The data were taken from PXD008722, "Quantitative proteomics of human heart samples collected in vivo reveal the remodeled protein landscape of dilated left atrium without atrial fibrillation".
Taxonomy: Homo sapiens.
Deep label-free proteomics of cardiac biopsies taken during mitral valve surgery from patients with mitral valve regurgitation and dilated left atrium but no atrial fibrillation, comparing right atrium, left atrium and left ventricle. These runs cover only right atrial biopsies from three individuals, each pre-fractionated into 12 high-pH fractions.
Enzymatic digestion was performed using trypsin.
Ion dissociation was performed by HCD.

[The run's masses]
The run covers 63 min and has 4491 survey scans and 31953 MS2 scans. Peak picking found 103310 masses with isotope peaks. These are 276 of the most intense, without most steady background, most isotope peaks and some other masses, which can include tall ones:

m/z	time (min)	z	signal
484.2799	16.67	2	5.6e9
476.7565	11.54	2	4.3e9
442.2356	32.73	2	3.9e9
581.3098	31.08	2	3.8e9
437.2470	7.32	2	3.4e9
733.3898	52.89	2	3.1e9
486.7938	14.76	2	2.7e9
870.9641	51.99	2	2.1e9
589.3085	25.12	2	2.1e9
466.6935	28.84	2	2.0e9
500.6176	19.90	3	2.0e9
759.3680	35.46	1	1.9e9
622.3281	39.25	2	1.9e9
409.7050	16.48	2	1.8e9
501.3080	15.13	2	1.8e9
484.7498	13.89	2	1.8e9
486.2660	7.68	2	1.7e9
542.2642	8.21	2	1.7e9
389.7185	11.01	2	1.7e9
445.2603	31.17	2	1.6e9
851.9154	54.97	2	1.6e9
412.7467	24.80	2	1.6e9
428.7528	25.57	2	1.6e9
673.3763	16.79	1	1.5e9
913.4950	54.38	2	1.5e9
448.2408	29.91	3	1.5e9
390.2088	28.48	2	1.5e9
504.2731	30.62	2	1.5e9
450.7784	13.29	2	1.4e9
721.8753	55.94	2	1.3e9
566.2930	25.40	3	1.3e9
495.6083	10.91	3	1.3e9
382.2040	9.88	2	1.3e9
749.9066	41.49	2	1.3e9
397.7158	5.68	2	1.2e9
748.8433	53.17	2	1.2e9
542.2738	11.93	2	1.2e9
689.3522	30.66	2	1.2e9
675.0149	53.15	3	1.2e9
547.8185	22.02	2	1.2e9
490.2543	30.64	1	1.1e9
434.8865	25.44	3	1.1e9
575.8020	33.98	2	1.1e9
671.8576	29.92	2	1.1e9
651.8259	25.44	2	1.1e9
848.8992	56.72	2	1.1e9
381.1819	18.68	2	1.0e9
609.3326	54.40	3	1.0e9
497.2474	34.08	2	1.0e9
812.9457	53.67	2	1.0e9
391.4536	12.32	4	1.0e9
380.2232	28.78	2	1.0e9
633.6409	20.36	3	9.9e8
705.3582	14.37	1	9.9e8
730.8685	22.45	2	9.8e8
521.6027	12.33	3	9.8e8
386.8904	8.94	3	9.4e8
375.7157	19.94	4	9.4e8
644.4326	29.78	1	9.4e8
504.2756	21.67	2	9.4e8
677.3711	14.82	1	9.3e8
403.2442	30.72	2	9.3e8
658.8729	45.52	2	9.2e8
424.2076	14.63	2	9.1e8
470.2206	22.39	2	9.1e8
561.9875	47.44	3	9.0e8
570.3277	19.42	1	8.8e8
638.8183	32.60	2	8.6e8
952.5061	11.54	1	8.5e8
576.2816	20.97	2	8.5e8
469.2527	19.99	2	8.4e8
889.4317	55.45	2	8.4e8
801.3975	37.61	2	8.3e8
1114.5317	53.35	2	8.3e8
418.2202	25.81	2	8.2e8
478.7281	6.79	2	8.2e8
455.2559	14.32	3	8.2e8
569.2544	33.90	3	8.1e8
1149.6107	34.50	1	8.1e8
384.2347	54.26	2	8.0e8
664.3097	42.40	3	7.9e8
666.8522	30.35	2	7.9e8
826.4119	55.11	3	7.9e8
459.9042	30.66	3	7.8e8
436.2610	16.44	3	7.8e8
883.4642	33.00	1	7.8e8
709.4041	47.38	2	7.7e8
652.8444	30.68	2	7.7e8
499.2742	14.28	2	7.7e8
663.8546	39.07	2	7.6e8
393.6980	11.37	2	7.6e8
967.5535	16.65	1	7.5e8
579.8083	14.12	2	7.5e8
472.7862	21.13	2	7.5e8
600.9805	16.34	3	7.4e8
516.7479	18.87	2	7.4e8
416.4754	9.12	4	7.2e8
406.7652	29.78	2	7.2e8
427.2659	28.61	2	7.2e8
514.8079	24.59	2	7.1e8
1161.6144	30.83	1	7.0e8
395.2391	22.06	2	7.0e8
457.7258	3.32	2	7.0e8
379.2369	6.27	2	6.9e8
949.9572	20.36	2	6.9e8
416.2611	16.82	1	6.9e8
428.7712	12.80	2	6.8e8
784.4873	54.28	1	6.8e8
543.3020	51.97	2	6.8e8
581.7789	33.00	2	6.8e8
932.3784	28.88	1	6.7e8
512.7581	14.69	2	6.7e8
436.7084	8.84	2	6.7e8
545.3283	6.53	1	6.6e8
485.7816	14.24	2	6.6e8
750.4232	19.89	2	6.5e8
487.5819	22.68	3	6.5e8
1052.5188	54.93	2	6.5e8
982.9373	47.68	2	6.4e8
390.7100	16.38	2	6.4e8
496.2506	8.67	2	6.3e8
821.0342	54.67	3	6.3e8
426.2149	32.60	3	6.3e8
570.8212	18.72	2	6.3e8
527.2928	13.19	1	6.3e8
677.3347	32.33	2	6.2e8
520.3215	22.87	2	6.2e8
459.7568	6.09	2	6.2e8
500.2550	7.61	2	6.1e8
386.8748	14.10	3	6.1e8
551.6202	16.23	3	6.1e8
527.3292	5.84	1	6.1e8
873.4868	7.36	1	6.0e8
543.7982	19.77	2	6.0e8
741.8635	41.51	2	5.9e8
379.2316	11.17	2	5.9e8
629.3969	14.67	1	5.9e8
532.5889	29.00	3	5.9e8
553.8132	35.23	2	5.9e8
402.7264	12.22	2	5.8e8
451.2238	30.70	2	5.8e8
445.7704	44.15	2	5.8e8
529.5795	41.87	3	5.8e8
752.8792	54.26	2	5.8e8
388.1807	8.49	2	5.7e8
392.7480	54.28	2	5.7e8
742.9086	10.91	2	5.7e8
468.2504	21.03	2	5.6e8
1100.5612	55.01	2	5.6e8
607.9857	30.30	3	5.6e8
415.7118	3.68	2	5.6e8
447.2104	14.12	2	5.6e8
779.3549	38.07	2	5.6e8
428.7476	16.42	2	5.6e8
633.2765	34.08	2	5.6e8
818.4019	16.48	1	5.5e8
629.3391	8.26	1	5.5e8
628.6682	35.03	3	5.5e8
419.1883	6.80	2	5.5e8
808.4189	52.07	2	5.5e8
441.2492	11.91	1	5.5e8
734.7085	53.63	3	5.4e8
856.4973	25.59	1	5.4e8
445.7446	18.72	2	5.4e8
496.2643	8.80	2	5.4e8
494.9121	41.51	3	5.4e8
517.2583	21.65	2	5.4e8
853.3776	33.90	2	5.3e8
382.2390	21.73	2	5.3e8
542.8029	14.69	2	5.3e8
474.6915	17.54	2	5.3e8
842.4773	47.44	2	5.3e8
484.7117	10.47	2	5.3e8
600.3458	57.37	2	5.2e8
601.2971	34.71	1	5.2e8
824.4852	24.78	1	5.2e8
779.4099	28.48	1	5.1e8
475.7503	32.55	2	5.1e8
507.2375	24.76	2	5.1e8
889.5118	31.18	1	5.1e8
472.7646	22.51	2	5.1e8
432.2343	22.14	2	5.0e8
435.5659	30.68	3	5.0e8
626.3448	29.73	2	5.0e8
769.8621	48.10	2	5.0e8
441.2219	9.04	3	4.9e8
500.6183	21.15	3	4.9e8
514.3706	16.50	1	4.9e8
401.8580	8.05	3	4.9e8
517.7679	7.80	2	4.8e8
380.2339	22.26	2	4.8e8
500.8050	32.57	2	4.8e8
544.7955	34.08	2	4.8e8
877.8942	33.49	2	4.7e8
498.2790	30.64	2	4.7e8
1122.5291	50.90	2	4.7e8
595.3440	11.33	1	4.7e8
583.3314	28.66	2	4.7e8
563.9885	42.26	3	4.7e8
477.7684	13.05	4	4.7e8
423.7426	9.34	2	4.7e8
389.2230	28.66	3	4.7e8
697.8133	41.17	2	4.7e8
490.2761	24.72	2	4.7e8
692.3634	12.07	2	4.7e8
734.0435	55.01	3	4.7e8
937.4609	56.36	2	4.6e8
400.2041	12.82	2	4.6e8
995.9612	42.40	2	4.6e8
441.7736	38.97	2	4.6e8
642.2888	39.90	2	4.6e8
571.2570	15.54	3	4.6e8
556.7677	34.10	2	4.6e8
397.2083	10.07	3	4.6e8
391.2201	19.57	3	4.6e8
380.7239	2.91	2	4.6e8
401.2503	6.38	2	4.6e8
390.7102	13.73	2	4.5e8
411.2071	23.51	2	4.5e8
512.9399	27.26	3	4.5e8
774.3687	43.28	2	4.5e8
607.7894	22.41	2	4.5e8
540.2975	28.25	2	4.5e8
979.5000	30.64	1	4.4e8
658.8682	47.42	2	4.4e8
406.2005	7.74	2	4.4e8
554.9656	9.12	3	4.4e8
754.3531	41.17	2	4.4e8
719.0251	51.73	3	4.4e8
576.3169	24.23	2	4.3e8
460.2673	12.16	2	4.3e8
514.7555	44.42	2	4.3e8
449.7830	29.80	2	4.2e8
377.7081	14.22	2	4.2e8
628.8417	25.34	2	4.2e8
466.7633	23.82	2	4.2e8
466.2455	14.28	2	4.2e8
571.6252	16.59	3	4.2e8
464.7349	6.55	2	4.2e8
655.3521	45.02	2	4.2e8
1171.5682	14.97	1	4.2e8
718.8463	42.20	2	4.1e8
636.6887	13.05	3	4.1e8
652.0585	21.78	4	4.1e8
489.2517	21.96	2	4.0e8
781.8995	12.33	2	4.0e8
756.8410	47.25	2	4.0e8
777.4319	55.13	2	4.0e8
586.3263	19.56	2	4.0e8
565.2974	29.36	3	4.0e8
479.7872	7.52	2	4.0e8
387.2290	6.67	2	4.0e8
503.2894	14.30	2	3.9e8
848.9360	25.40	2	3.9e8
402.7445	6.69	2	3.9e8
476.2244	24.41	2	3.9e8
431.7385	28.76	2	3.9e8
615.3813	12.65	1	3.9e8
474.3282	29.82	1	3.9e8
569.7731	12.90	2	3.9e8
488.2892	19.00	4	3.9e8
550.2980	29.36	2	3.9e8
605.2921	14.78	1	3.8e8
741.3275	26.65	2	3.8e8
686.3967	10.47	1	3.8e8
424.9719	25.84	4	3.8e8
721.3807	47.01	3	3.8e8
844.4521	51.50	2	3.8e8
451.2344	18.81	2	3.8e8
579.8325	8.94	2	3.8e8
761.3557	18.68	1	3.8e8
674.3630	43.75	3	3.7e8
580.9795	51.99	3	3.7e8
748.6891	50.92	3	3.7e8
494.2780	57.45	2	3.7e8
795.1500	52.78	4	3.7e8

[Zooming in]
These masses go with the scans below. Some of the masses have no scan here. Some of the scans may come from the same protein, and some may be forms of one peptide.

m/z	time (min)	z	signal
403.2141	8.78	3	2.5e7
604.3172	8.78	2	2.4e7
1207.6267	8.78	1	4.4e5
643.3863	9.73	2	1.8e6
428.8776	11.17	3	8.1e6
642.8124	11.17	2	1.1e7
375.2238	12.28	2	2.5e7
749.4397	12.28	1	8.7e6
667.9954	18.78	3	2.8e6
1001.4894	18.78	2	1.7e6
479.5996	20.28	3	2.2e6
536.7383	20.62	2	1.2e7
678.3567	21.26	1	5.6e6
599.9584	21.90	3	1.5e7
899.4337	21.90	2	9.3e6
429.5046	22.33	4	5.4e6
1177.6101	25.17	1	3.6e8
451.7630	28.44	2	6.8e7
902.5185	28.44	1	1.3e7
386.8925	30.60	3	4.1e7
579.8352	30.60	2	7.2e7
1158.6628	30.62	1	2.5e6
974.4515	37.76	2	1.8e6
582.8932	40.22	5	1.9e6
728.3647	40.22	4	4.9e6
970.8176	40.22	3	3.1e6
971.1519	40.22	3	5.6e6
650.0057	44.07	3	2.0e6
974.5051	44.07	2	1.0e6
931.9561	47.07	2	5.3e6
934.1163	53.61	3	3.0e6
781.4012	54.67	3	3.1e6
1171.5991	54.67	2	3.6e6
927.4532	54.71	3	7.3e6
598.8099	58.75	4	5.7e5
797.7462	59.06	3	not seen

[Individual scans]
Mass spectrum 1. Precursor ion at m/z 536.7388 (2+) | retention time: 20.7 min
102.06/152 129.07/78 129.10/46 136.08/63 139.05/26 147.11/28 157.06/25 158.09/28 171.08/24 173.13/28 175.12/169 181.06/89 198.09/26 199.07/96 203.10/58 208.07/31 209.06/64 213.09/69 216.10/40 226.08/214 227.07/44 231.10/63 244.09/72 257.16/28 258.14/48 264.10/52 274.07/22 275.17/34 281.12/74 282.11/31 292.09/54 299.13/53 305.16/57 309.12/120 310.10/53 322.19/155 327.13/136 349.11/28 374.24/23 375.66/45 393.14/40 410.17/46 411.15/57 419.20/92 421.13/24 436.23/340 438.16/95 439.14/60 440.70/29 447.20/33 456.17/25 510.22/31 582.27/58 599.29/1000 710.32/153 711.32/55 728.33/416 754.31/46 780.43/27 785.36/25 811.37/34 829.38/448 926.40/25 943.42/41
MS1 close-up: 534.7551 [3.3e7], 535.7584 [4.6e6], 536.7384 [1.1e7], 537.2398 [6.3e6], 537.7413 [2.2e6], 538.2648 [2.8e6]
Putative peptide: ENTEYNFR, very high, 99%
Assigned peaks:
102.06,a1
136.08,imm. Y
158.09,y1-NH3
175.12,y1
203.10,int. TE-CO
213.09,int. TE-H2O
216.10,a2
226.08,b2-H2O
227.07,b2-NH3
231.10,int. TE
244.09,b2
305.16,y2-NH3
322.19,y2
327.13,b3-H2O
419.20,y3-NH3
436.23,y3
456.17,b4-H2O
582.27,y4-NH3
599.29,y4
710.32,y5-H2O
728.33,y5
811.37,y6-H2O
829.38,y6
926.40,y7-NH3
943.42,y7

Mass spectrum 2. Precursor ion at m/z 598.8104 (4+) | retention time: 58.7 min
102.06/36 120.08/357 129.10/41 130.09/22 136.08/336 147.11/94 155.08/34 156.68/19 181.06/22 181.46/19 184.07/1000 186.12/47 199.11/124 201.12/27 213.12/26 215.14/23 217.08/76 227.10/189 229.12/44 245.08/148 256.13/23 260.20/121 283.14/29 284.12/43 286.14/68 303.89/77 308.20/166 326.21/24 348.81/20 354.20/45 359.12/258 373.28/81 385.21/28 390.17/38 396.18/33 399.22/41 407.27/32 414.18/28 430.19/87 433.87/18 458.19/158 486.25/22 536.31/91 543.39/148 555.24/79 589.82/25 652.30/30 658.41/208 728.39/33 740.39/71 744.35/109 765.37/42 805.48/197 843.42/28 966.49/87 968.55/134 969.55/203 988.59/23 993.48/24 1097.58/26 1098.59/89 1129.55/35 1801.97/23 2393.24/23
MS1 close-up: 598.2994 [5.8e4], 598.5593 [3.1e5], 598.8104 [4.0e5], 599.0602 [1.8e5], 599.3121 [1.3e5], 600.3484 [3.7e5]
Putative peptide: DENVPPIVEFGPEYFDGLIIK picked at isotope +1, very high, 99%
Assigned peaks:
102.06,imm. E
120.08,imm. F
129.10,y1-H2O
130.09,y1-NH3
136.08,imm. Y
147.11,y1
155.08,int. GP
199.11,int. PE-CO
201.12,int. VE-CO
217.08,a2
227.10,int. PE
229.12,int. VE
245.08,b2
260.20,y2
284.12,int. GPE
286.14,int. DGL
308.20,int. PPI
359.12,b3
373.28,y3
390.17,int. PEY
399.22,int. DGLI
407.27,int. VPPI
430.19,a4
458.19,b4
536.31,int. PPIVE
543.39,y5
555.24,b5
652.30,b6
658.41,y6
765.37,b7
805.48,y7
968.55,y8
969.55,y8 iso1
993.48,b9
1097.58,y9
1098.59,y9 iso1

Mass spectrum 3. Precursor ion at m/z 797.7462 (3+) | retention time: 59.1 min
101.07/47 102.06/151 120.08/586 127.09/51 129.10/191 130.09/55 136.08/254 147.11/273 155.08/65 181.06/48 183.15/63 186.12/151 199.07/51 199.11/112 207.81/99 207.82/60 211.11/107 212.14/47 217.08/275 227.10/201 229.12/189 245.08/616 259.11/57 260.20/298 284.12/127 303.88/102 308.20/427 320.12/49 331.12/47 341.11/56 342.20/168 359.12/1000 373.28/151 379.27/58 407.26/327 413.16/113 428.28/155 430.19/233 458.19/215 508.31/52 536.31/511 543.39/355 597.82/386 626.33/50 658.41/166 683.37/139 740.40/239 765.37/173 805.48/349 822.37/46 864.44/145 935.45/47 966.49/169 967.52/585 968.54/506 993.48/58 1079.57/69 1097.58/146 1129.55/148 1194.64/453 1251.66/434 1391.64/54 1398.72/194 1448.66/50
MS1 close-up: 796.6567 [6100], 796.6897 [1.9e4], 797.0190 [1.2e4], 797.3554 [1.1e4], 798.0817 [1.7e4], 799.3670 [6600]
Putative peptide: DENVPPIVEFGPEYFDGLIIK, high, 90%
Assigned peaks:
102.06,imm. E
120.08,imm. F
127.09,int. GP-CO
129.10,y1-H2O
130.09,y1-NH3
136.08,imm. Y
147.11,y1
155.08,int. GP
199.11,int. PE-CO
211.11,int. VE-H2O
217.08,a2
227.10,int. PE
229.12,int. VE
245.08,b2
260.20,y2
284.12,int. GPE
308.20,int. PPI
320.12,int. FDG
331.12,a3
341.11,b3-H2O
342.20,int. IVE
359.12,b3
373.28,y3
407.26,int. VPPI
430.19,a4
458.19,b4
536.31,int. PPIVE
543.39,y5
597.82,y10²⁺
626.33,y11²⁺
658.41,y6
683.37,int. PPIVEF
765.37,b7
805.48,y7
864.44,b8
967.52,y17²⁺
968.54,y8
993.48,b9
1079.57,y9-H2O
1097.58,y9
1194.64,y10
1251.66,y11
1398.72,y12

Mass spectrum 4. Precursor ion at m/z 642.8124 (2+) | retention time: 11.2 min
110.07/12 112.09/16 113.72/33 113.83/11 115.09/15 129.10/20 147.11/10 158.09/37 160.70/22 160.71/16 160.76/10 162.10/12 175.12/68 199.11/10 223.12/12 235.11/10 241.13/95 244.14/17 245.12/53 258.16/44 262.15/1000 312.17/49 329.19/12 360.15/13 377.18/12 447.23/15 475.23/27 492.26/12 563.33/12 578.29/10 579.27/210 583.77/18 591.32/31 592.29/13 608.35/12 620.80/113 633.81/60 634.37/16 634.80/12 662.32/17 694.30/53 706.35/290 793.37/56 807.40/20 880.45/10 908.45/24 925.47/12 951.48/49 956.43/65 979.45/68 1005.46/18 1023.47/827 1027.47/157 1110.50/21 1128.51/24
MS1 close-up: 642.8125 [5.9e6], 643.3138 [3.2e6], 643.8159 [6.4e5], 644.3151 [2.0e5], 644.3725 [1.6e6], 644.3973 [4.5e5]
Putative peptide: TRAYVDTTDSR, very high, 99%
Assigned peaks:
112.09,imm. R-NH3
158.09,y1-NH3
175.12,y1
235.11,int. AY
241.13,b2-NH3
244.14,y2-H2O
245.12,y2-NH3
258.16,b2
262.15,y2
312.17,b3-NH3
329.19,b3
360.15,y3-NH3
377.18,y3
475.23,b4-NH3
492.26,b4
563.33,a5
579.27,y5
583.77,y10-NH3²⁺
591.32,b5
592.29,y10²⁺
633.81,precursor-H2O²⁺
694.30,y6
706.35,b6
793.37,y7
807.40,b7
880.45,a8
908.45,b8
956.43,y8
1005.46,b9-H2O
1023.47,b9
1027.47,y9
1110.50,b10

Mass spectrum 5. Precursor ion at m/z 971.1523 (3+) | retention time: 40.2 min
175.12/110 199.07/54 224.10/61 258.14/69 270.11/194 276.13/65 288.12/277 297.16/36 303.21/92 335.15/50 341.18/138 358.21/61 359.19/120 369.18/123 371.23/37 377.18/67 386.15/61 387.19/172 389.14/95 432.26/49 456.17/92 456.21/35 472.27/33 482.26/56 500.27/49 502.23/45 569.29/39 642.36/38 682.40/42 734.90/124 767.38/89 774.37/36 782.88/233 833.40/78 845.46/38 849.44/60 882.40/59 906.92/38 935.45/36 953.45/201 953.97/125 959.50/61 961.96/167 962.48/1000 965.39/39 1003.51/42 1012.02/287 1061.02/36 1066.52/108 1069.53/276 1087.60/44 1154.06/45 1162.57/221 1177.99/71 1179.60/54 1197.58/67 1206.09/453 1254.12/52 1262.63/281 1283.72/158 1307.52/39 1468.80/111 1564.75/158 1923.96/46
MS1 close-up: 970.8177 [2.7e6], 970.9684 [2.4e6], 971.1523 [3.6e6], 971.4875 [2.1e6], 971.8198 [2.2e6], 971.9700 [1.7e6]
Putative peptide: ESAVLSWDVPENDGGAPVKNYHIEKR picked at isotope +1, very high, 99%
Assigned peaks:
175.12,y1
199.07,b2-H2O
258.14,int. EK
270.11,b3-H2O
288.12,b3
303.21,y2
359.19,a4
369.18,b4-H2O
371.23,int. IEK
387.19,b4
389.14,int. SWD
432.26,y3
456.17,int. PEND
472.27,a5
482.26,b5-H2O
500.27,b5
502.23,int. LSWD
569.29,b6-H2O
642.36,y10²⁺
682.40,y5
734.90,y13²⁺
845.46,y6
849.44,y15²⁺
953.97,y17-NH3²⁺
959.50,y7
962.48,y17²⁺
1003.51,y18-NH3²⁺
1012.02,y18²⁺
1061.02,y19-NH3²⁺
1066.52,b10-H2O
1069.53,y19²⁺
1087.60,y8
1154.06,y20-NH3²⁺
1162.57,y20²⁺
1197.58,y21-NH3²⁺
1206.09,y21²⁺
1254.12,y22-NH3²⁺
1262.63,y22²⁺
1283.72,y10
1468.80,y13
1923.96,y17

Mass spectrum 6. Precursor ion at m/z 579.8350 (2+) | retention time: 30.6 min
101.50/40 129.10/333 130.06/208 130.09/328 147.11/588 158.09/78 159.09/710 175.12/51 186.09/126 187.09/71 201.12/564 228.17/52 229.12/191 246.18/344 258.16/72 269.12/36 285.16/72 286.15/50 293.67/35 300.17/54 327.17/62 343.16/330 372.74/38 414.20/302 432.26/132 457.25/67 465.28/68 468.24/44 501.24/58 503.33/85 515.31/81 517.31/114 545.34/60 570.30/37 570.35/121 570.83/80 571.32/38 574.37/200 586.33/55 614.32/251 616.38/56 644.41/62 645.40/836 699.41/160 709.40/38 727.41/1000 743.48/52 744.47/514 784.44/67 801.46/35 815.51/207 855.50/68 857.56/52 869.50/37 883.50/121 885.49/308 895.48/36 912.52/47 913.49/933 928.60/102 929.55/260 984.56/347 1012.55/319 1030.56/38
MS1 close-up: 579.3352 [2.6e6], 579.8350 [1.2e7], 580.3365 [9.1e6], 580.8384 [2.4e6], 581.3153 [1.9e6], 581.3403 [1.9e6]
Putative peptide: ERNTILWVK, very high, 99%
Assigned peaks:
129.10,y1-H2O
130.09,y1-NH3
147.11,y1
159.09,imm. W
228.17,y2-H2O
246.18,y2
269.12,b2-NH3
286.15,b2
300.17,int. LW
432.26,y3
457.25,b7²⁺
501.24,b4
515.31,y8²⁺
545.34,y4
570.83,precursor-H2O²⁺
571.32,precursor-NH3²⁺
586.33,a5
614.32,b5
699.41,a6
709.40,b6-H2O
727.41,b6
855.50,y7-H2O
885.49,a7
895.48,b7-H2O
913.49,b7
984.56,a8
1012.55,b8

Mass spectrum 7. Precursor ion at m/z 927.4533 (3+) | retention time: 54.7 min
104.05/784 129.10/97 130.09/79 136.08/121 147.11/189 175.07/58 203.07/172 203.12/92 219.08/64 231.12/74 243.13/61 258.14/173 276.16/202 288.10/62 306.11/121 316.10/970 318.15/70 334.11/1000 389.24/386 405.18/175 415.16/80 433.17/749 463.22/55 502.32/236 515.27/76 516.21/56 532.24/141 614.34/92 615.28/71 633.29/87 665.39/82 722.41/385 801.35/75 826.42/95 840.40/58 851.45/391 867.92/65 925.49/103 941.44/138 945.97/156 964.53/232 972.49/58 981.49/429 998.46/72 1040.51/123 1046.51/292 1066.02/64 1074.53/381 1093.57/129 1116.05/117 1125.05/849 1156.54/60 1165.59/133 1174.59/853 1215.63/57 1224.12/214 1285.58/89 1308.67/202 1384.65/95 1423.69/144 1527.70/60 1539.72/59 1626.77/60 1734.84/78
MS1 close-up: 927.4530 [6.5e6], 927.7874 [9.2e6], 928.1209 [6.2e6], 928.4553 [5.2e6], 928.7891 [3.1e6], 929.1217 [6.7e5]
Putative peptide: DSMVVTWARPVDDGGTEIEGYILEK, very high, 99%
Assigned peaks:
104.05,imm. M
129.10,y1-H2O
130.09,y1-NH3
136.08,imm. Y
147.11,y1
175.07,a2
203.07,b2
203.12,int. MV-CO
219.08,int. SM
231.12,int. MV
243.13,int. EI
258.14,y2-H2O
276.16,y2
306.11,a3
316.10,b3-H2O
318.15,int. SMV
334.11,b3
389.24,y3
405.18,a4
415.16,b4-H2O
433.17,b4
463.22,int. IEGY
502.32,y4
515.27,int. TWAR
532.24,b5
615.28,b6-H2O
633.29,b6
665.39,y5
722.41,y6
801.35,b7-H2O
851.45,y7
867.92,y16²⁺
945.97,y17²⁺
964.53,y8
972.49,y18-H2O²⁺
981.49,y18²⁺
1046.51,b9
1066.02,y19-NH3²⁺
1074.53,y19²⁺
1093.57,y9
1116.05,y20-H2O²⁺
1125.05,y20²⁺
1165.59,y21-H2O²⁺
1174.59,y21²⁺
1224.12,y22²⁺
1308.67,y12
1423.69,y13
1734.84,y16

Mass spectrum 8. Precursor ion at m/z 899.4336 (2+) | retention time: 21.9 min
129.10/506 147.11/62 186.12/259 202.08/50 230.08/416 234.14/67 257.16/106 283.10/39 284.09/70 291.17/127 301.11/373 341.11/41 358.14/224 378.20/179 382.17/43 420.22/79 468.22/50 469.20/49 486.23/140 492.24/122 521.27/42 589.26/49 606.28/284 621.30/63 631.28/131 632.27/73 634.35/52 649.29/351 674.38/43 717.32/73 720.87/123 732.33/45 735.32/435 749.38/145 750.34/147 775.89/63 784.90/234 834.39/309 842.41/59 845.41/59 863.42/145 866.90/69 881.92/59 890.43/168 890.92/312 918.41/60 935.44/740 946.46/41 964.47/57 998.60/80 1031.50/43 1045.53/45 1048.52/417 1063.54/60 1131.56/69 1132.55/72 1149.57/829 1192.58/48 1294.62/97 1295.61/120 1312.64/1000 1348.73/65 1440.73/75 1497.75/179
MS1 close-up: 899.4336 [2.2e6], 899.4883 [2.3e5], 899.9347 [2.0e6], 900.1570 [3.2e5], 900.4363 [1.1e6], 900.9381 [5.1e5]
Putative peptide: NDAGKYTLTVENNSGSK, very high, 99%
Assigned peaks:
129.10,y1-H2O
147.11,y1
186.12,int. GK
202.08,a2
230.08,b2
234.14,y2
257.16,int. AGK
283.10,b3-H2O
284.09,b3-NH3
291.17,y3
301.11,b3
341.11,b4-NH3
358.14,b4
378.20,y4
420.22,int. AGKY
468.22,y9²⁺
469.20,b5-NH3
486.23,b5
492.24,y5
589.26,y6-NH3
606.28,y6
621.30,a6
631.28,b6-H2O
632.27,b6-NH3
649.29,b6
717.32,y7-H2O
720.87,y13²⁺
732.33,b7-H2O
735.32,y7
749.38,y14²⁺
750.34,b7
775.89,y15-H2O²⁺
784.90,y15²⁺
834.39,y8
842.41,y16²⁺
845.41,b8-H2O
863.42,b8
890.43,precursor-H2O²⁺
890.92,precursor-NH3²⁺
918.41,y9-NH3
935.44,y9
946.46,b9-H2O
964.47,b9
1031.50,y10-NH3
1045.53,b10-H2O
1048.52,y10
1063.54,b10
1131.56,y11-H2O
1132.55,y11-NH3
1149.57,y11
1192.58,b11
1294.62,y12-H2O
1295.61,y12-NH3
1312.64,y12
1440.73,y13
1497.75,y14

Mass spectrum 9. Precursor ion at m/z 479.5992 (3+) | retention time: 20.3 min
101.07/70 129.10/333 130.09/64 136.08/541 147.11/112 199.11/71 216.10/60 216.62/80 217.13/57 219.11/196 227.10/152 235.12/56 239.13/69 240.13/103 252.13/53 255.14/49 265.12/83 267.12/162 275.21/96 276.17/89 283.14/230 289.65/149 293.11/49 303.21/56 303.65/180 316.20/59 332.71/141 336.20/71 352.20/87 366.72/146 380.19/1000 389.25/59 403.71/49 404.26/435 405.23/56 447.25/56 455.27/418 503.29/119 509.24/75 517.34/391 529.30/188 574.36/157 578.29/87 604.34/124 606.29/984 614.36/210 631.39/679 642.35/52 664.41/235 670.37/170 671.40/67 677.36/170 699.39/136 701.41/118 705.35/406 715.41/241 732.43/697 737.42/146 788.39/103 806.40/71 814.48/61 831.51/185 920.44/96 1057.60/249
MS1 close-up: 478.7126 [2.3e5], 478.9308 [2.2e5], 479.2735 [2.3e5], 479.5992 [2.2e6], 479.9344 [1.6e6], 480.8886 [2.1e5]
Putative peptide: PPGQPEVTNITRK, very high, 99%
Assigned peaks:
101.07,imm. Q
129.10,y1-H2O
130.09,y1-NH3
147.11,y1
199.11,int. PE-CO
216.10,int. TN
227.10,int. PE
252.13,b3
283.14,int. PGQ
303.21,y2
316.20,y5²⁺
352.20,a4
366.72,y6²⁺
380.19,b4
404.26,y3
447.25,y12³⁺
509.24,int. PGQPE
517.34,y4
529.30,y9²⁺
578.29,a6
606.29,b6
614.36,y5-NH3
631.39,y5
670.37,y12²⁺
677.36,a7
705.35,b7
715.41,y6-NH3
732.43,y6
788.39,b8-H2O
806.40,b8
814.48,y7-NH3
831.51,y7
920.44,b9
1057.60,y9

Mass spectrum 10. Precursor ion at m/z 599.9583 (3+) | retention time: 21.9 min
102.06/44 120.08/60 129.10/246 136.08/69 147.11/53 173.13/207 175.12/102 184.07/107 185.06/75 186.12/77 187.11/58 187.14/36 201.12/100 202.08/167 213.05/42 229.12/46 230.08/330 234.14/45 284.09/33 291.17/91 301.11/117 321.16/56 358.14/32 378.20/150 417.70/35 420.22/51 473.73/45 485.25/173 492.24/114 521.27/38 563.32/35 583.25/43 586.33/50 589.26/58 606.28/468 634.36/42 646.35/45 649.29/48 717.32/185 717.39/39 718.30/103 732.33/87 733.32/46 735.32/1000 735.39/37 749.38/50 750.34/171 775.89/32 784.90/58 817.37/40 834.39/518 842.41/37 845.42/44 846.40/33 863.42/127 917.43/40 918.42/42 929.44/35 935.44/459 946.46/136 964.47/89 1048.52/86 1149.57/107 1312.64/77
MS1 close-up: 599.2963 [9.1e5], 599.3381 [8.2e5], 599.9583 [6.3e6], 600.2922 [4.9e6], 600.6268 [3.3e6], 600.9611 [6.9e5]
The same neutral mass as scan 8, in a different charge state and at about the same time. The peaks in common include that scan's y8, y9, y10, y11, y12, y14²⁺, y15²⁺ and y16²⁺.
Putative peptide: NDAGKYTLTVENNSGSK, very high, 99%
Assigned peaks:
102.06,imm. E
129.10,y1-H2O
136.08,imm. Y
147.11,y1
173.13,int. TV-CO
186.12,int. GK
201.12,int. TV
202.08,a2
213.05,b2-NH3
229.12,int. VE
230.08,b2
234.14,y2
284.09,b3-NH3
291.17,y3
301.11,b3
358.14,b4
378.20,y4
417.70,y8²⁺
420.22,int. AGKY
473.73,b9-H2O²⁺
492.24,y5
589.26,y6-NH3
606.28,y6
649.29,b6
717.32,y7-H2O
718.30,y7-NH3
732.33,b7-H2O
733.32,b7-NH3
735.32,y7
749.38,y14²⁺
750.34,b7
775.89,y15-H2O²⁺
784.90,y15²⁺
817.37,y8-NH3
834.39,y8
842.41,y16²⁺
845.42,b8-H2O
846.40,b8-NH3
863.42,b8
917.43,y9-H2O
918.42,y9-NH3
935.44,y9
946.46,b9-H2O
964.47,b9
1048.52,y10
1149.57,y11
1312.64,y12

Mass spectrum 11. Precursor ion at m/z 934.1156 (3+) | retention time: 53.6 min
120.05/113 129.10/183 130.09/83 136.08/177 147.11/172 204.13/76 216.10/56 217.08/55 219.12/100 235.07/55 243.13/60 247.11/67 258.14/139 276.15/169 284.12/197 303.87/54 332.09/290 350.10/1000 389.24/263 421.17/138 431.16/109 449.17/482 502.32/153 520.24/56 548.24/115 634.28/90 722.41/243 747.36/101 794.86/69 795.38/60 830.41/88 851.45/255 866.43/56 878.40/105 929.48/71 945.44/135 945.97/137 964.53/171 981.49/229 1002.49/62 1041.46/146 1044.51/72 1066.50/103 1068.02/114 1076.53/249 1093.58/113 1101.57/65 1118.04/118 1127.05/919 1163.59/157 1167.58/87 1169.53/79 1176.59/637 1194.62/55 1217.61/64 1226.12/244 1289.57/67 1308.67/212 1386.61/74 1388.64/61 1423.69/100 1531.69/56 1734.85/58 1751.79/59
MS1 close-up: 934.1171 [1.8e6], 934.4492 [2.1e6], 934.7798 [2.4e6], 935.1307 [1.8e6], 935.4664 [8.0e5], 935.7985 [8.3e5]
Against scan 7, the neutral mass is about 19.99 Da heavier. Recurring here: that scan's y7, y8, y9, y12, y13, y16, y17²⁺ and y18²⁺. Moved by the same mass: that scan's b9 to 1066.50.
Putative peptide: DSM[+15.9949]VVTW[+3.9949]ARPVDDGGTEIEGYILEK, high, 90%
Assigned peaks:
129.10,y1-H2O
130.09,y1-NH3
136.08,imm. Y
147.11,y1
216.10,int. GGT
219.12,int. M[+15.9949]V-CO
235.07,int. SM[+15.9949]
243.13,int. EI
247.11,int. M[+15.9949]V
258.14,y2-H2O
276.15,y2
332.09,b3-H2O
350.10,b3
389.24,y3
421.17,a4
431.16,b4-H2O
449.17,b4
502.32,y4
520.24,a5
548.24,b5
722.41,y6
851.45,y7
945.97,y17²⁺
964.53,y8
981.49,y18²⁺
1002.49,b9-CH4SO
1066.50,b9
1068.02,y19-NH3²⁺
1076.53,y19²⁺
1093.58,y9
1118.04,y20-H2O²⁺
1127.05,y20²⁺
1167.58,y21-H2O²⁺
1176.59,y21²⁺
1194.62,y10
1217.61,y22-NH3²⁺
1226.12,y22²⁺
1308.67,y12
1423.69,y13
1531.69,b14-H2O
1734.85,y16

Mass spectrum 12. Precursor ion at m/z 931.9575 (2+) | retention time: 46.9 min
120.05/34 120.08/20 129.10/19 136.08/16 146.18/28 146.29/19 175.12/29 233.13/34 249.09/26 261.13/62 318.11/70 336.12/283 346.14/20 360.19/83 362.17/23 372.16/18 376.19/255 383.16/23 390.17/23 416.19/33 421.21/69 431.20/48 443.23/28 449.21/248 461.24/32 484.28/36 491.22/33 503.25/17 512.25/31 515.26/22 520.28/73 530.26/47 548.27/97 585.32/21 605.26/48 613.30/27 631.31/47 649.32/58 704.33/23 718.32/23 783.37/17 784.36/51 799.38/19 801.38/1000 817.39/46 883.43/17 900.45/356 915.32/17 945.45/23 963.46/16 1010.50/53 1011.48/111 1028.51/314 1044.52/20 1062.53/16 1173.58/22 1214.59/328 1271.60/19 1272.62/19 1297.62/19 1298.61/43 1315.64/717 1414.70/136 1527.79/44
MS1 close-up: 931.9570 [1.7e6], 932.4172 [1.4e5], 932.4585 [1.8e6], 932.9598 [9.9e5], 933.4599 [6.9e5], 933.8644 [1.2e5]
Putative peptide: STM[+15.9949]LVTWQVPVNDGGSR, very high, 99%
Assigned peaks:
175.12,y1
233.13,int. M[+15.9949]L-CO
249.09,int. TM[+15.9949]
261.13,int. M[+15.9949]L
318.11,b3-H2O
336.12,b3
360.19,int. M[+15.9949]LV
362.17,int. TM[+15.9949]L
376.19,y4
416.19,int. TWQ
421.21,a4
431.20,b4-H2O
449.21,b4
461.24,int. TM[+15.9949]LV
484.28,b5-CH4SO
491.22,y5
515.26,int. VTWQ
520.28,a5
530.26,b5-H2O
548.27,b5
585.32,b6-CH4SO
605.26,y6
631.31,b6-H2O
649.32,b6
704.33,y7
783.37,y8-H2O
784.36,y8-NH3
801.38,y8
817.39,b7-H2O
883.43,y9-NH3
900.45,y9
945.45,b8-H2O
963.46,b8
1010.50,y10-H2O
1011.48,y10-NH3
1028.51,y10
1044.52,b9-H2O
1062.53,b9
1214.59,y11
1297.62,y12-H2O
1298.61,y12-NH3
1315.64,y12
1414.70,y13
1527.79,y14

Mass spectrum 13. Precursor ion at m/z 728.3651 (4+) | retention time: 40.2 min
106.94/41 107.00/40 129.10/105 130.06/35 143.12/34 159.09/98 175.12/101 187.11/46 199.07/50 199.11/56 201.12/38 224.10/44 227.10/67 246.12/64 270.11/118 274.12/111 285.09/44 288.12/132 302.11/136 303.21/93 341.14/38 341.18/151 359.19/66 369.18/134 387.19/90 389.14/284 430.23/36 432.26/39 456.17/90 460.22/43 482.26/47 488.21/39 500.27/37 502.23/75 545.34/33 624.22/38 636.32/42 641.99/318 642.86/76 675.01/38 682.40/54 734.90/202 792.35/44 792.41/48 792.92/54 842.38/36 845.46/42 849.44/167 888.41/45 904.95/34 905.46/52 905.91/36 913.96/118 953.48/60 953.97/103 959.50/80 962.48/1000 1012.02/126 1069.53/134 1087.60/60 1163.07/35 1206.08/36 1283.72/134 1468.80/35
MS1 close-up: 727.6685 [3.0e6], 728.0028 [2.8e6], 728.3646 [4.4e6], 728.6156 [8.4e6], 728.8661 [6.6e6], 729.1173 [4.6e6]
Putative peptide: ESAVLSWDVPENDGGAPVKNYHIEKR, very high, 99%
Assigned peaks:
159.09,imm. W
175.12,y1
199.07,b2-H2O
199.11,int. PE-CO
201.12,int. LS
227.10,int. PE
246.12,int. SW-CO
270.11,b3-H2O
274.12,int. SW
288.12,b3
302.11,int. WD
303.21,y2
341.14,int. PEN
359.19,a4
369.18,b4-H2O
387.19,b4
389.14,int. SWD
432.26,y3
456.17,int. PEND
482.26,b5-H2O
488.21,int. SWDV
500.27,b5
502.23,int. LSWD
545.34,y4
641.99,y17³⁺
675.01,y18³⁺
682.40,y5
734.90,y13²⁺
792.41,y14²⁺
792.92,y14²⁺ iso1
845.46,y6
849.44,y15²⁺
888.41,b8
904.95,y16-H2O²⁺
905.46,y16-H2O²⁺ iso1
913.96,y16²⁺
953.48,y17-H2O²⁺
953.97,y17-NH3²⁺
959.50,y7
962.48,y17²⁺
1012.02,y18²⁺
1069.53,y19²⁺
1087.60,y8
1206.08,y21²⁺
1283.72,y10
1468.80,y13

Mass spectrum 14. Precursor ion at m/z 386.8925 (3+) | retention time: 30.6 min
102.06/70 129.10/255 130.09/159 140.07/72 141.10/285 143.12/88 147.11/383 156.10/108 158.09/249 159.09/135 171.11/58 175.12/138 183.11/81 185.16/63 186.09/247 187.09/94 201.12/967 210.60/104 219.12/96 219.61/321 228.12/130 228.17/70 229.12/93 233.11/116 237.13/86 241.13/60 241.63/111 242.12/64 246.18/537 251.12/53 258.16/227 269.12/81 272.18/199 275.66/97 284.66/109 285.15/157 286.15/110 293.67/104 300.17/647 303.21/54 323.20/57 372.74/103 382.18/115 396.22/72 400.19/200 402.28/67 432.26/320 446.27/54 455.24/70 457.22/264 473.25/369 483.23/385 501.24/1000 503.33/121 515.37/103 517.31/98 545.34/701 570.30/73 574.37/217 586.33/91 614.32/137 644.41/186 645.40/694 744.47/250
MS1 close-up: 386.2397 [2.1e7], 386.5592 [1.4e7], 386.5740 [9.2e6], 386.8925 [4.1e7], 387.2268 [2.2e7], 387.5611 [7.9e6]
Same neutral mass as scan 6, in a different charge state and at about the same time. Shared peaks include that scan's b2, b4, b5, y1, y2, y3 and y4.
Putative peptide: ERNTILWVK, very high, 99%
Assigned peaks:
102.06,a1
129.10,y1-H2O
130.09,y1-NH3
147.11,y1
159.09,imm. W
228.17,y2-H2O
242.12,b4-H2O²⁺
246.18,y2
251.12,b4²⁺
269.12,b2-NH3
286.15,b2
382.18,b3-H2O
400.19,b3
432.26,y3
473.25,a4
483.23,b4-H2O
501.24,b4
545.34,y4
586.33,a5
614.32,b5

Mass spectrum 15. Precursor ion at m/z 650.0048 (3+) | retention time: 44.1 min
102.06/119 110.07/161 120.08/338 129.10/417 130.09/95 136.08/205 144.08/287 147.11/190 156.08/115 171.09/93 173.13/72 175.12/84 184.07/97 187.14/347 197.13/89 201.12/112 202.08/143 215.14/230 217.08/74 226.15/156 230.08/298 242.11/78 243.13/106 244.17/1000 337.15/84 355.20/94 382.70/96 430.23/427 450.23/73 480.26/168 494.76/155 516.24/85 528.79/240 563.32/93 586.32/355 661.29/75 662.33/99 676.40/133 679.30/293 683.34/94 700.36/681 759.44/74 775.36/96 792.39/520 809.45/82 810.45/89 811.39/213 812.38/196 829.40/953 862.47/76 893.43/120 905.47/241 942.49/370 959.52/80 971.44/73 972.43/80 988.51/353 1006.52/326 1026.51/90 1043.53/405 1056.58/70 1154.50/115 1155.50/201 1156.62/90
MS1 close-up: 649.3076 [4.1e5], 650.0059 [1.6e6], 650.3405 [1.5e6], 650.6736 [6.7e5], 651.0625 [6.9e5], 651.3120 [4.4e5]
Putative peptide: NDTGKYILTIENGVGEPK, very high, 99%
Assigned peaks:
102.06,imm. E
129.10,y1-H2O
130.09,y1-NH3
136.08,imm. Y
147.11,y1
187.14,int. LT-CO
197.13,int. LT-H2O
202.08,a2
215.14,int. LT
217.08,int. DT
226.15,y2-H2O
230.08,b2
243.13,int. IE
244.17,y2
355.20,y3-H2O
430.23,y4
450.23,int. TGKY
494.76,b9-H2O²⁺
516.24,b5
586.32,y6
661.29,b6-H2O
679.30,b6
683.34,y7-NH3
700.36,y7
775.36,b7-NH3
792.39,b7
809.45,y15²⁺
811.39,y8-H2O
812.38,y8-NH3
829.40,y8
905.47,b8
942.49,y9
988.51,b9-H2O
1006.52,b9
1026.51,y10-NH3
1043.53,y10
1156.62,y11

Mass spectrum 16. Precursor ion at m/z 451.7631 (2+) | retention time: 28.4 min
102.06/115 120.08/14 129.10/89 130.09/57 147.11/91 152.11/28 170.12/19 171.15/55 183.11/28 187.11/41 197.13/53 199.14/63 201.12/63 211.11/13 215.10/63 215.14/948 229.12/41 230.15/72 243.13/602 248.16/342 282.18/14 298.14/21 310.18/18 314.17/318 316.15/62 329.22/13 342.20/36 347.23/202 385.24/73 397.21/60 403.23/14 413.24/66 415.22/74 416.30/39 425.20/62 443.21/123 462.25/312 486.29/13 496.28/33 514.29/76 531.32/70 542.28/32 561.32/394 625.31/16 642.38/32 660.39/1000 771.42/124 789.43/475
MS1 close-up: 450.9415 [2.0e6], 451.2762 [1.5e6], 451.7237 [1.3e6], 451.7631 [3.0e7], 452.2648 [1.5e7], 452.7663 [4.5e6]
Putative peptide: LEVVDVTK, very high, 99%
Assigned peaks:
102.06,imm. E
129.10,y1-H2O
130.09,y1-NH3
147.11,y1
171.15,int. VV-CO
183.11,int. VT-H2O
187.11,int. VD-CO
199.14,int. VV
201.12,int. VT
211.11,int. EV-H2O
215.10,int. VD
215.14,a2
229.12,int. EV
230.15,y2-H2O
243.13,b2
248.16,y2
298.14,int. DVT-H2O
314.17,int. VVD
316.15,int. DVT
329.22,y3-H2O
342.20,b3
347.23,y3
413.24,int. VVDV
415.22,int. VDVT
443.21,int. EVVD
462.25,y4
561.32,y5
642.38,y6-H2O
660.39,y6
771.42,y7-H2O
789.43,y7

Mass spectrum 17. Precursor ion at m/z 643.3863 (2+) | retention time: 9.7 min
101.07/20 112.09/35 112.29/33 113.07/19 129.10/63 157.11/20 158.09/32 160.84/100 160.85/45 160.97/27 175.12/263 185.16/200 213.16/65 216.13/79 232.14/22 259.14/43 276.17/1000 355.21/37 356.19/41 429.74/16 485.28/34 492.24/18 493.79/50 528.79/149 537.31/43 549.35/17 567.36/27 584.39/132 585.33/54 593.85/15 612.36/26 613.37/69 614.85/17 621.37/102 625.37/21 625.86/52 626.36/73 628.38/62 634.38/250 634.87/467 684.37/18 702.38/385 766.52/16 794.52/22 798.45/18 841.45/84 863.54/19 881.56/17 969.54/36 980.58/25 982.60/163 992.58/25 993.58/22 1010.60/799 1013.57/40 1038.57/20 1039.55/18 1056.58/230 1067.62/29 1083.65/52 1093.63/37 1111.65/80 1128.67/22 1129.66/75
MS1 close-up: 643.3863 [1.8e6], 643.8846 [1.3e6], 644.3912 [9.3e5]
Putative peptide: VISKRPISETR, high, 90%
Assigned peaks:
112.09,imm. R-NH3
157.11,y1-H2O
158.09,y1-NH3
175.12,y1
185.16,a2
213.16,b2
216.13,int. SK
259.14,y2-NH3
276.17,y2
429.74,y7²⁺
485.28,y8-NH3²⁺
492.24,y4
493.79,y8²⁺
528.79,y9-NH3²⁺
537.31,y9²⁺
567.36,b5-NH3
584.39,b5
585.33,y10-NH3²⁺
593.85,y10²⁺
634.38,precursor-H2O²⁺
634.87,precursor-NH3²⁺
684.37,y6-H2O
702.38,y6
766.52,a7
794.52,b7
841.45,y7-NH3
863.54,b8-H2O
881.56,b8
969.54,y8-NH3
982.60,a9
992.58,b9-H2O
993.58,b9-NH3
1010.60,b9
1056.58,y9-NH3
1083.65,a10
1093.63,b10-H2O
1111.65,b10

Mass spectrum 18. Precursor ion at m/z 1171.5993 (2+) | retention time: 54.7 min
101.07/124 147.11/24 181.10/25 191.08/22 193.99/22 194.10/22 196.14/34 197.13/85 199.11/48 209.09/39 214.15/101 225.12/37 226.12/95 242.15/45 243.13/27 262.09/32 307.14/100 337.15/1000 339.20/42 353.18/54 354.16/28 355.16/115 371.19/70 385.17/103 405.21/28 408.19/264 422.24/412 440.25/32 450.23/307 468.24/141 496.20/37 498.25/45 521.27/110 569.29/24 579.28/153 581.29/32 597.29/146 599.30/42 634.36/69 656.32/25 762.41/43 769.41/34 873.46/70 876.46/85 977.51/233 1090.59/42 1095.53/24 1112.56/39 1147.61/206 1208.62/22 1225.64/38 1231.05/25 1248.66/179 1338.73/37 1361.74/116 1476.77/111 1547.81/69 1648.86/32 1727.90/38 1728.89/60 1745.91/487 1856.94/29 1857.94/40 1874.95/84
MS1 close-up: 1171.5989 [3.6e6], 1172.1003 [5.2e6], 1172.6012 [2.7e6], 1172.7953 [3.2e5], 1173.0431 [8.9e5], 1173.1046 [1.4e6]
Putative peptide: EPQIEPTADLTGITNQLITC[+57.0215]K, very high, 99%
Assigned peaks:
101.07,imm. Q
147.11,y1
199.11,a2
209.09,b2-H2O
214.15,int. QI-CO
225.12,int. IE-H2O
226.12,int. PQ
242.15,int. QI
243.13,int. IE
262.09,int. TC[+57.0215]
307.14,y2
337.15,b3-H2O
339.20,int. PQI
353.18,int. QIE-H2O
355.16,b3
371.19,int. QIE
385.17,int. PTAD
408.19,y3
440.25,a4
450.23,b4-H2O
468.24,b4
498.25,int. PTADL
521.27,y4
569.29,a5
579.28,b5-H2O
597.29,b5
599.30,int. PTADLT
634.36,y5
762.41,y6
873.46,y16²⁺
876.46,y7
977.51,y8
1090.59,y9
1147.61,y10
1248.66,y11
1361.74,y12
1476.77,y13
1547.81,y14
1648.86,y15
1727.90,y16-H2O
1728.89,y16-NH3
1745.91,y16
1856.94,y17-H2O
1857.94,y17-H2O iso1
1874.95,y17

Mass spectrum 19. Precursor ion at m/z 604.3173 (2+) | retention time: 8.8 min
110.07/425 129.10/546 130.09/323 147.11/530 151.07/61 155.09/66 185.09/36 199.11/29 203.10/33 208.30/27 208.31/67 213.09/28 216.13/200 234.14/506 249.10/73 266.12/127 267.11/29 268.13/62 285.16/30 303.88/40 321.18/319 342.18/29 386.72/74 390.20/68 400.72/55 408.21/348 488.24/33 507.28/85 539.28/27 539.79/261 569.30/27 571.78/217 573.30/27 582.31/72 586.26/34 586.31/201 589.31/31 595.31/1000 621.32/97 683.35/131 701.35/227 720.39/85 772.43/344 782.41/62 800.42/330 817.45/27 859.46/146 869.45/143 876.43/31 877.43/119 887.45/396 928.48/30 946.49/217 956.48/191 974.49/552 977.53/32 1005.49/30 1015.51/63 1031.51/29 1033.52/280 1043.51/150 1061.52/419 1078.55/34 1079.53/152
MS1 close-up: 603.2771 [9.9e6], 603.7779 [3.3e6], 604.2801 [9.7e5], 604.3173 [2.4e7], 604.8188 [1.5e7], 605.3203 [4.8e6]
Putative peptide: ETTRVNVSSSK, very high, 99%
Assigned peaks:
129.10,y1-H2O
130.09,y1-NH3
147.11,y1
203.10,a2
213.09,b2-H2O
216.13,y2-H2O
234.14,y2
285.16,b5-H2O²⁺
321.18,y3
342.18,b6-H2O²⁺
390.20,y4-H2O
400.72,b7²⁺
408.21,y4
488.24,b4
507.28,y5
539.79,y10²⁺
569.30,b5-H2O
595.31,precursor-H2O²⁺
621.32,y6
683.35,b6-H2O
701.35,b6
720.39,y7
772.43,a7
782.41,b7-H2O
800.42,b7
859.46,y8-NH3
869.45,b8-H2O
887.45,b8
946.49,a9
956.48,b9-H2O
974.49,b9
977.53,y9
1033.52,a10
1043.51,b10-H2O
1061.52,b10

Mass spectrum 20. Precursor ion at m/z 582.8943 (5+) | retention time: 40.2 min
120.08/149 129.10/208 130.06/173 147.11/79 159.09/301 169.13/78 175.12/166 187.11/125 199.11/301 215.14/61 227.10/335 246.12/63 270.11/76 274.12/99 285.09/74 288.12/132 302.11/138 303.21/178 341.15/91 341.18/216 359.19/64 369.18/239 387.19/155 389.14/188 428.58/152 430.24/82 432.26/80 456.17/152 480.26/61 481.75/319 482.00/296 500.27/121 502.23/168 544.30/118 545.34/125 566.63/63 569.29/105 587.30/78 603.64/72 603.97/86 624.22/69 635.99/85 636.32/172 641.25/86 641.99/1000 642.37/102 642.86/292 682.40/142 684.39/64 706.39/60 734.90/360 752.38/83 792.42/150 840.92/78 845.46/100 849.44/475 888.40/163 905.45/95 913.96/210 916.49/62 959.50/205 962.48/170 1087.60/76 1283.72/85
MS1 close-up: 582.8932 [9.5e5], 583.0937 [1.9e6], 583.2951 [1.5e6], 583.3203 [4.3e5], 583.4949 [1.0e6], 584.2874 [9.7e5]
The same neutral mass as scan 13, at another charge and at about the same time. The peaks in common include scan 13's y8, y10, y13²⁺, y14²⁺, y15²⁺, y16²⁺, y17²⁺ and y17³⁺.
Putative peptide: ESAVLSWDVPENDGGAPVKNYHIEKR, very high, 99%
Assigned peaks:
159.09,imm. W
175.12,y1
199.11,int. PE-CO
227.10,int. PE
246.12,int. SW-CO
270.11,b3-H2O
274.12,int. SW
288.12,b3
302.11,int. WD
303.21,y2
341.15,int. PEN
359.19,a4
369.18,b4-H2O
387.19,b4
389.14,int. SWD
428.58,y10³⁺
432.26,y3
456.17,int. PEND
480.26,y7²⁺
500.27,b5
502.23,int. LSWD
544.30,y8²⁺
545.34,y4
566.63,y15³⁺
569.29,b6-H2O
587.30,b6
641.99,y17³⁺
682.40,y5
706.39,y12²⁺
734.90,y13²⁺
792.42,y14²⁺
840.92,y15-NH3²⁺
845.46,y6
849.44,y15²⁺
888.40,b8
905.45,y16-NH3²⁺
913.96,y16²⁺
959.50,y7
962.48,y17²⁺
1087.60,y8
1283.72,y10

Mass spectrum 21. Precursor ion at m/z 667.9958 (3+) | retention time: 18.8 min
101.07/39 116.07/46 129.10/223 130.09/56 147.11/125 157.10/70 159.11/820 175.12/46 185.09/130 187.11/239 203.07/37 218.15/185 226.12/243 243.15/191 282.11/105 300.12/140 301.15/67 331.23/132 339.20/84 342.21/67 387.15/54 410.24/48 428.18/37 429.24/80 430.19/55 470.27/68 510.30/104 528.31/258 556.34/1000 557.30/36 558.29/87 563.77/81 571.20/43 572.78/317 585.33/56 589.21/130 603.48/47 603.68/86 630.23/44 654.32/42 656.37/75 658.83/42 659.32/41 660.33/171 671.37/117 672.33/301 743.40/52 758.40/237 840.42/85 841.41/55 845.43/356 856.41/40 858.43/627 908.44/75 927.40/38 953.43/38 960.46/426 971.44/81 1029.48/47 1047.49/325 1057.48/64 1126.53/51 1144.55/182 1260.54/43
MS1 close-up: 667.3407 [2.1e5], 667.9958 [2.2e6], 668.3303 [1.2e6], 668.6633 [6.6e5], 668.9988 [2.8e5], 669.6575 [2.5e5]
Putative peptide: SVNKVGASDPSDSSDPQIAK, very high, 99%
Assigned peaks:
101.07,imm. Q
129.10,y1-H2O
130.09,y1-NH3
147.11,y1
157.10,int. VG
159.11,a2
185.09,int. PS
187.11,b2
203.07,int. SD
218.15,y2
226.12,int. PQ
243.15,int. NK
282.11,int. SDP-H2O
300.12,int. SDP
301.15,b3
331.23,y3
339.20,int. PQI
342.21,int. VNK
387.15,int. SDPS
410.24,int. PQIA
428.18,int. SDPQ
429.24,b4
510.30,b5-H2O
528.31,b5
556.34,y5
563.77,y11-H2O²⁺
572.78,y11²⁺
585.33,b6
589.21,int. PSDSSD
656.37,b7
671.37,y6
743.40,b8
758.40,y7
840.42,b9-H2O
845.43,y8
858.43,b9
908.44,y18²⁺
960.46,y9
1029.48,y10-H2O
1047.49,y10
1126.53,y11-H2O
1144.55,y11

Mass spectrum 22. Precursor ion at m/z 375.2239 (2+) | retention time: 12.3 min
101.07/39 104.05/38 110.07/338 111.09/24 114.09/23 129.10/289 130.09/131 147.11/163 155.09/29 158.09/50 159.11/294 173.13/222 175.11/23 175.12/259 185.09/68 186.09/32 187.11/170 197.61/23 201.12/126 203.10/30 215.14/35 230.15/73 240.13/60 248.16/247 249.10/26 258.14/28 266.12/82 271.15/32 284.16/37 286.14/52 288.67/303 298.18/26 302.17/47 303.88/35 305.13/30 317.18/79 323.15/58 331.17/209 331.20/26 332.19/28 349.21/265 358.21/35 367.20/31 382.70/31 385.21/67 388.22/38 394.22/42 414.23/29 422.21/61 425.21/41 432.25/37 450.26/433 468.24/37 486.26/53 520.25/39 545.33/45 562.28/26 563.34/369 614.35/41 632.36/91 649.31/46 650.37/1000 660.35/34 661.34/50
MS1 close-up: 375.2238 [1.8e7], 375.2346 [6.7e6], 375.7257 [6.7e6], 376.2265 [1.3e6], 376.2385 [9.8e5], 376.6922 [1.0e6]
Putative peptide: VSITTTK, very high, 99%
Assigned peaks:
129.10,y1-H2O
130.09,y1-NH3
147.11,y1
159.11,a2
173.13,int. SI-CO
175.11,int. TT-CO
185.09,int. TT-H2O
187.11,b2
201.12,int. SI
203.10,int. TT
215.14,int. IT
230.15,y2-H2O
248.16,y2
284.16,int. SIT-H2O
302.17,int. SIT
317.18,y6-NH3²⁺
331.20,y3-H2O
349.21,y3
432.25,y4-H2O
450.26,y4
545.33,y5-H2O
563.34,y5
632.36,y6-H2O
650.37,y6

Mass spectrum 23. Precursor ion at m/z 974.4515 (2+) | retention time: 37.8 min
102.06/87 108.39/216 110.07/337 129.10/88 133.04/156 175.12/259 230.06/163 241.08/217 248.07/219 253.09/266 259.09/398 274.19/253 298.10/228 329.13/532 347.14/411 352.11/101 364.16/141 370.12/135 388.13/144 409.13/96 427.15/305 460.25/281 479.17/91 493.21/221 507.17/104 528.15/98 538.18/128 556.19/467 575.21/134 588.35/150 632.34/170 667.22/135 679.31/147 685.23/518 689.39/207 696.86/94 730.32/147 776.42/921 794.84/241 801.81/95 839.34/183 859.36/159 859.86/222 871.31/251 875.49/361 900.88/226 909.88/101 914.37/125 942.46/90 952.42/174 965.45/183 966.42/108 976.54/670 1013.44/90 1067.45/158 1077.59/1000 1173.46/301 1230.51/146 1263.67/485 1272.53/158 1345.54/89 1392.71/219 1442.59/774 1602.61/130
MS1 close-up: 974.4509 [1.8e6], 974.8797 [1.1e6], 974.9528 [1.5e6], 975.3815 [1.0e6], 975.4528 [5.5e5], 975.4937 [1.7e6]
Putative peptide: [-17.0265]-QGEEEEWTTVSTKGEVR, very high, 99%
Assigned peaks:
102.06,imm. E
175.12,y1
241.08,int. EE-H2O
259.09,int. EE
274.19,y2
298.10,b3
370.12,int. EEE-H2O
388.13,int. EEE
409.13,b4-H2O
427.15,b4
460.25,y4
538.18,b5-H2O
556.19,b5
588.35,y5
632.34,y11²⁺
667.22,b6-H2O
685.23,b6
689.39,y6
696.86,y12²⁺
776.42,y7
871.31,b7
875.49,y8
965.45,precursor-H2O²⁺
976.54,y9
1077.59,y10
1263.67,y11
1392.71,y12

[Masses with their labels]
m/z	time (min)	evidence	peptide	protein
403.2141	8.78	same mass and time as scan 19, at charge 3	ETTRVNVSSSK	TTN
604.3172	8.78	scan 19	ETTRVNVSSSK	TTN
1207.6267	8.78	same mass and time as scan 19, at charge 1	ETTRVNVSSSK	TTN
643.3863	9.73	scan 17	VISKRPISETR	TTN
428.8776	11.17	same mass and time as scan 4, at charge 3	TRAYVDTTDSR	TTN
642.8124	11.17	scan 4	TRAYVDTTDSR	TTN
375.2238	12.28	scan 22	VSITTTK	TTN
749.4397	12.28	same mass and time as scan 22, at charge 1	VSITTTK	TTN
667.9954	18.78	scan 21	SVNKVGASDPSDSSDPQIAK	TTN
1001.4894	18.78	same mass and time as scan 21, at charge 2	SVNKVGASDPSDSSDPQIAK	TTN
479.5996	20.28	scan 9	PPGQPEVTNITRK	TTN
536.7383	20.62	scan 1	ENTEYNFR	TTN
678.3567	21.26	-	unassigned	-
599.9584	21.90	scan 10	NDAGKYTLTVENNSGSK	TTN
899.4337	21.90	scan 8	NDAGKYTLTVENNSGSK	TTN
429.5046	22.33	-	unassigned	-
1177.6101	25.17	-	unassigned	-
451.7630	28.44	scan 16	LEVVDVTK	TTN
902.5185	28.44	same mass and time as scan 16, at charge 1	LEVVDVTK	TTN
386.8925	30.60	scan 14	ERNTILWVK	TTN
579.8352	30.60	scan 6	ERNTILWVK	TTN
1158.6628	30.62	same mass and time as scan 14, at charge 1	ERNTILWVK	TTN
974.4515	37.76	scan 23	[-17.0265]-QGEEEEWTTVSTKGEVR	TTN
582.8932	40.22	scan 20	ESAVLSWDVPENDGGAPVKNYHIEKR	TTN
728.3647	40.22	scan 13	ESAVLSWDVPENDGGAPVKNYHIEKR	TTN
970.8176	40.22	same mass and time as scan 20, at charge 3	ESAVLSWDVPENDGGAPVKNYHIEKR	TTN
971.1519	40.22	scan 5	ESAVLSWDVPENDGGAPVKNYHIEKR picked at isotope +1	TTN
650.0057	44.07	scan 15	NDTGKYILTIENGVGEPK	TTN
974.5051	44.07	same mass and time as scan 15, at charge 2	NDTGKYILTIENGVGEPK	TTN
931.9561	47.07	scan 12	STM[+15.9949]LVTWQVPVNDGGSR	TTN
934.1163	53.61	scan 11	DSM[+15.9949]VVTW[+3.9949]ARPVDDGGTEIEGYILEK	TTN
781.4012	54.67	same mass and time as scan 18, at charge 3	EPQIEPTADLTGITNQLITC[+57.0215]K	TTN
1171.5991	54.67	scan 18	EPQIEPTADLTGITNQLITC[+57.0215]K	TTN
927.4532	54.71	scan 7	DSMVVTWARPVDDGGTEIEGYILEK	TTN
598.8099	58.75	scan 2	DENVPPIVEFGPEYFDGLIIK picked at isotope +1	TTN
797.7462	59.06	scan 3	DENVPPIVEFGPEYFDGLIIK	TTN

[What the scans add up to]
- Scans 1, 2, 3, 4, 5, 6, 7, 8, 9, 10, 11, 12, 13, 14, 15, 16, 17, 18, 19, 20, 21, 22 and 23: 17 peptides of Titin (TTN, Q8WZ42). These scans cover residues 25843-25867, 25997-26004, 26364-26374, 26528-26544, 26614-26626, 27086-27105, 27156-27166, 27219-27244, 28134-28150, 28264-28281, 28878-28898, 29128-29138, 29348-29364, 29567-29587, 29621-29627, 29808-29816 and 30568-30575 of its 34350 residues.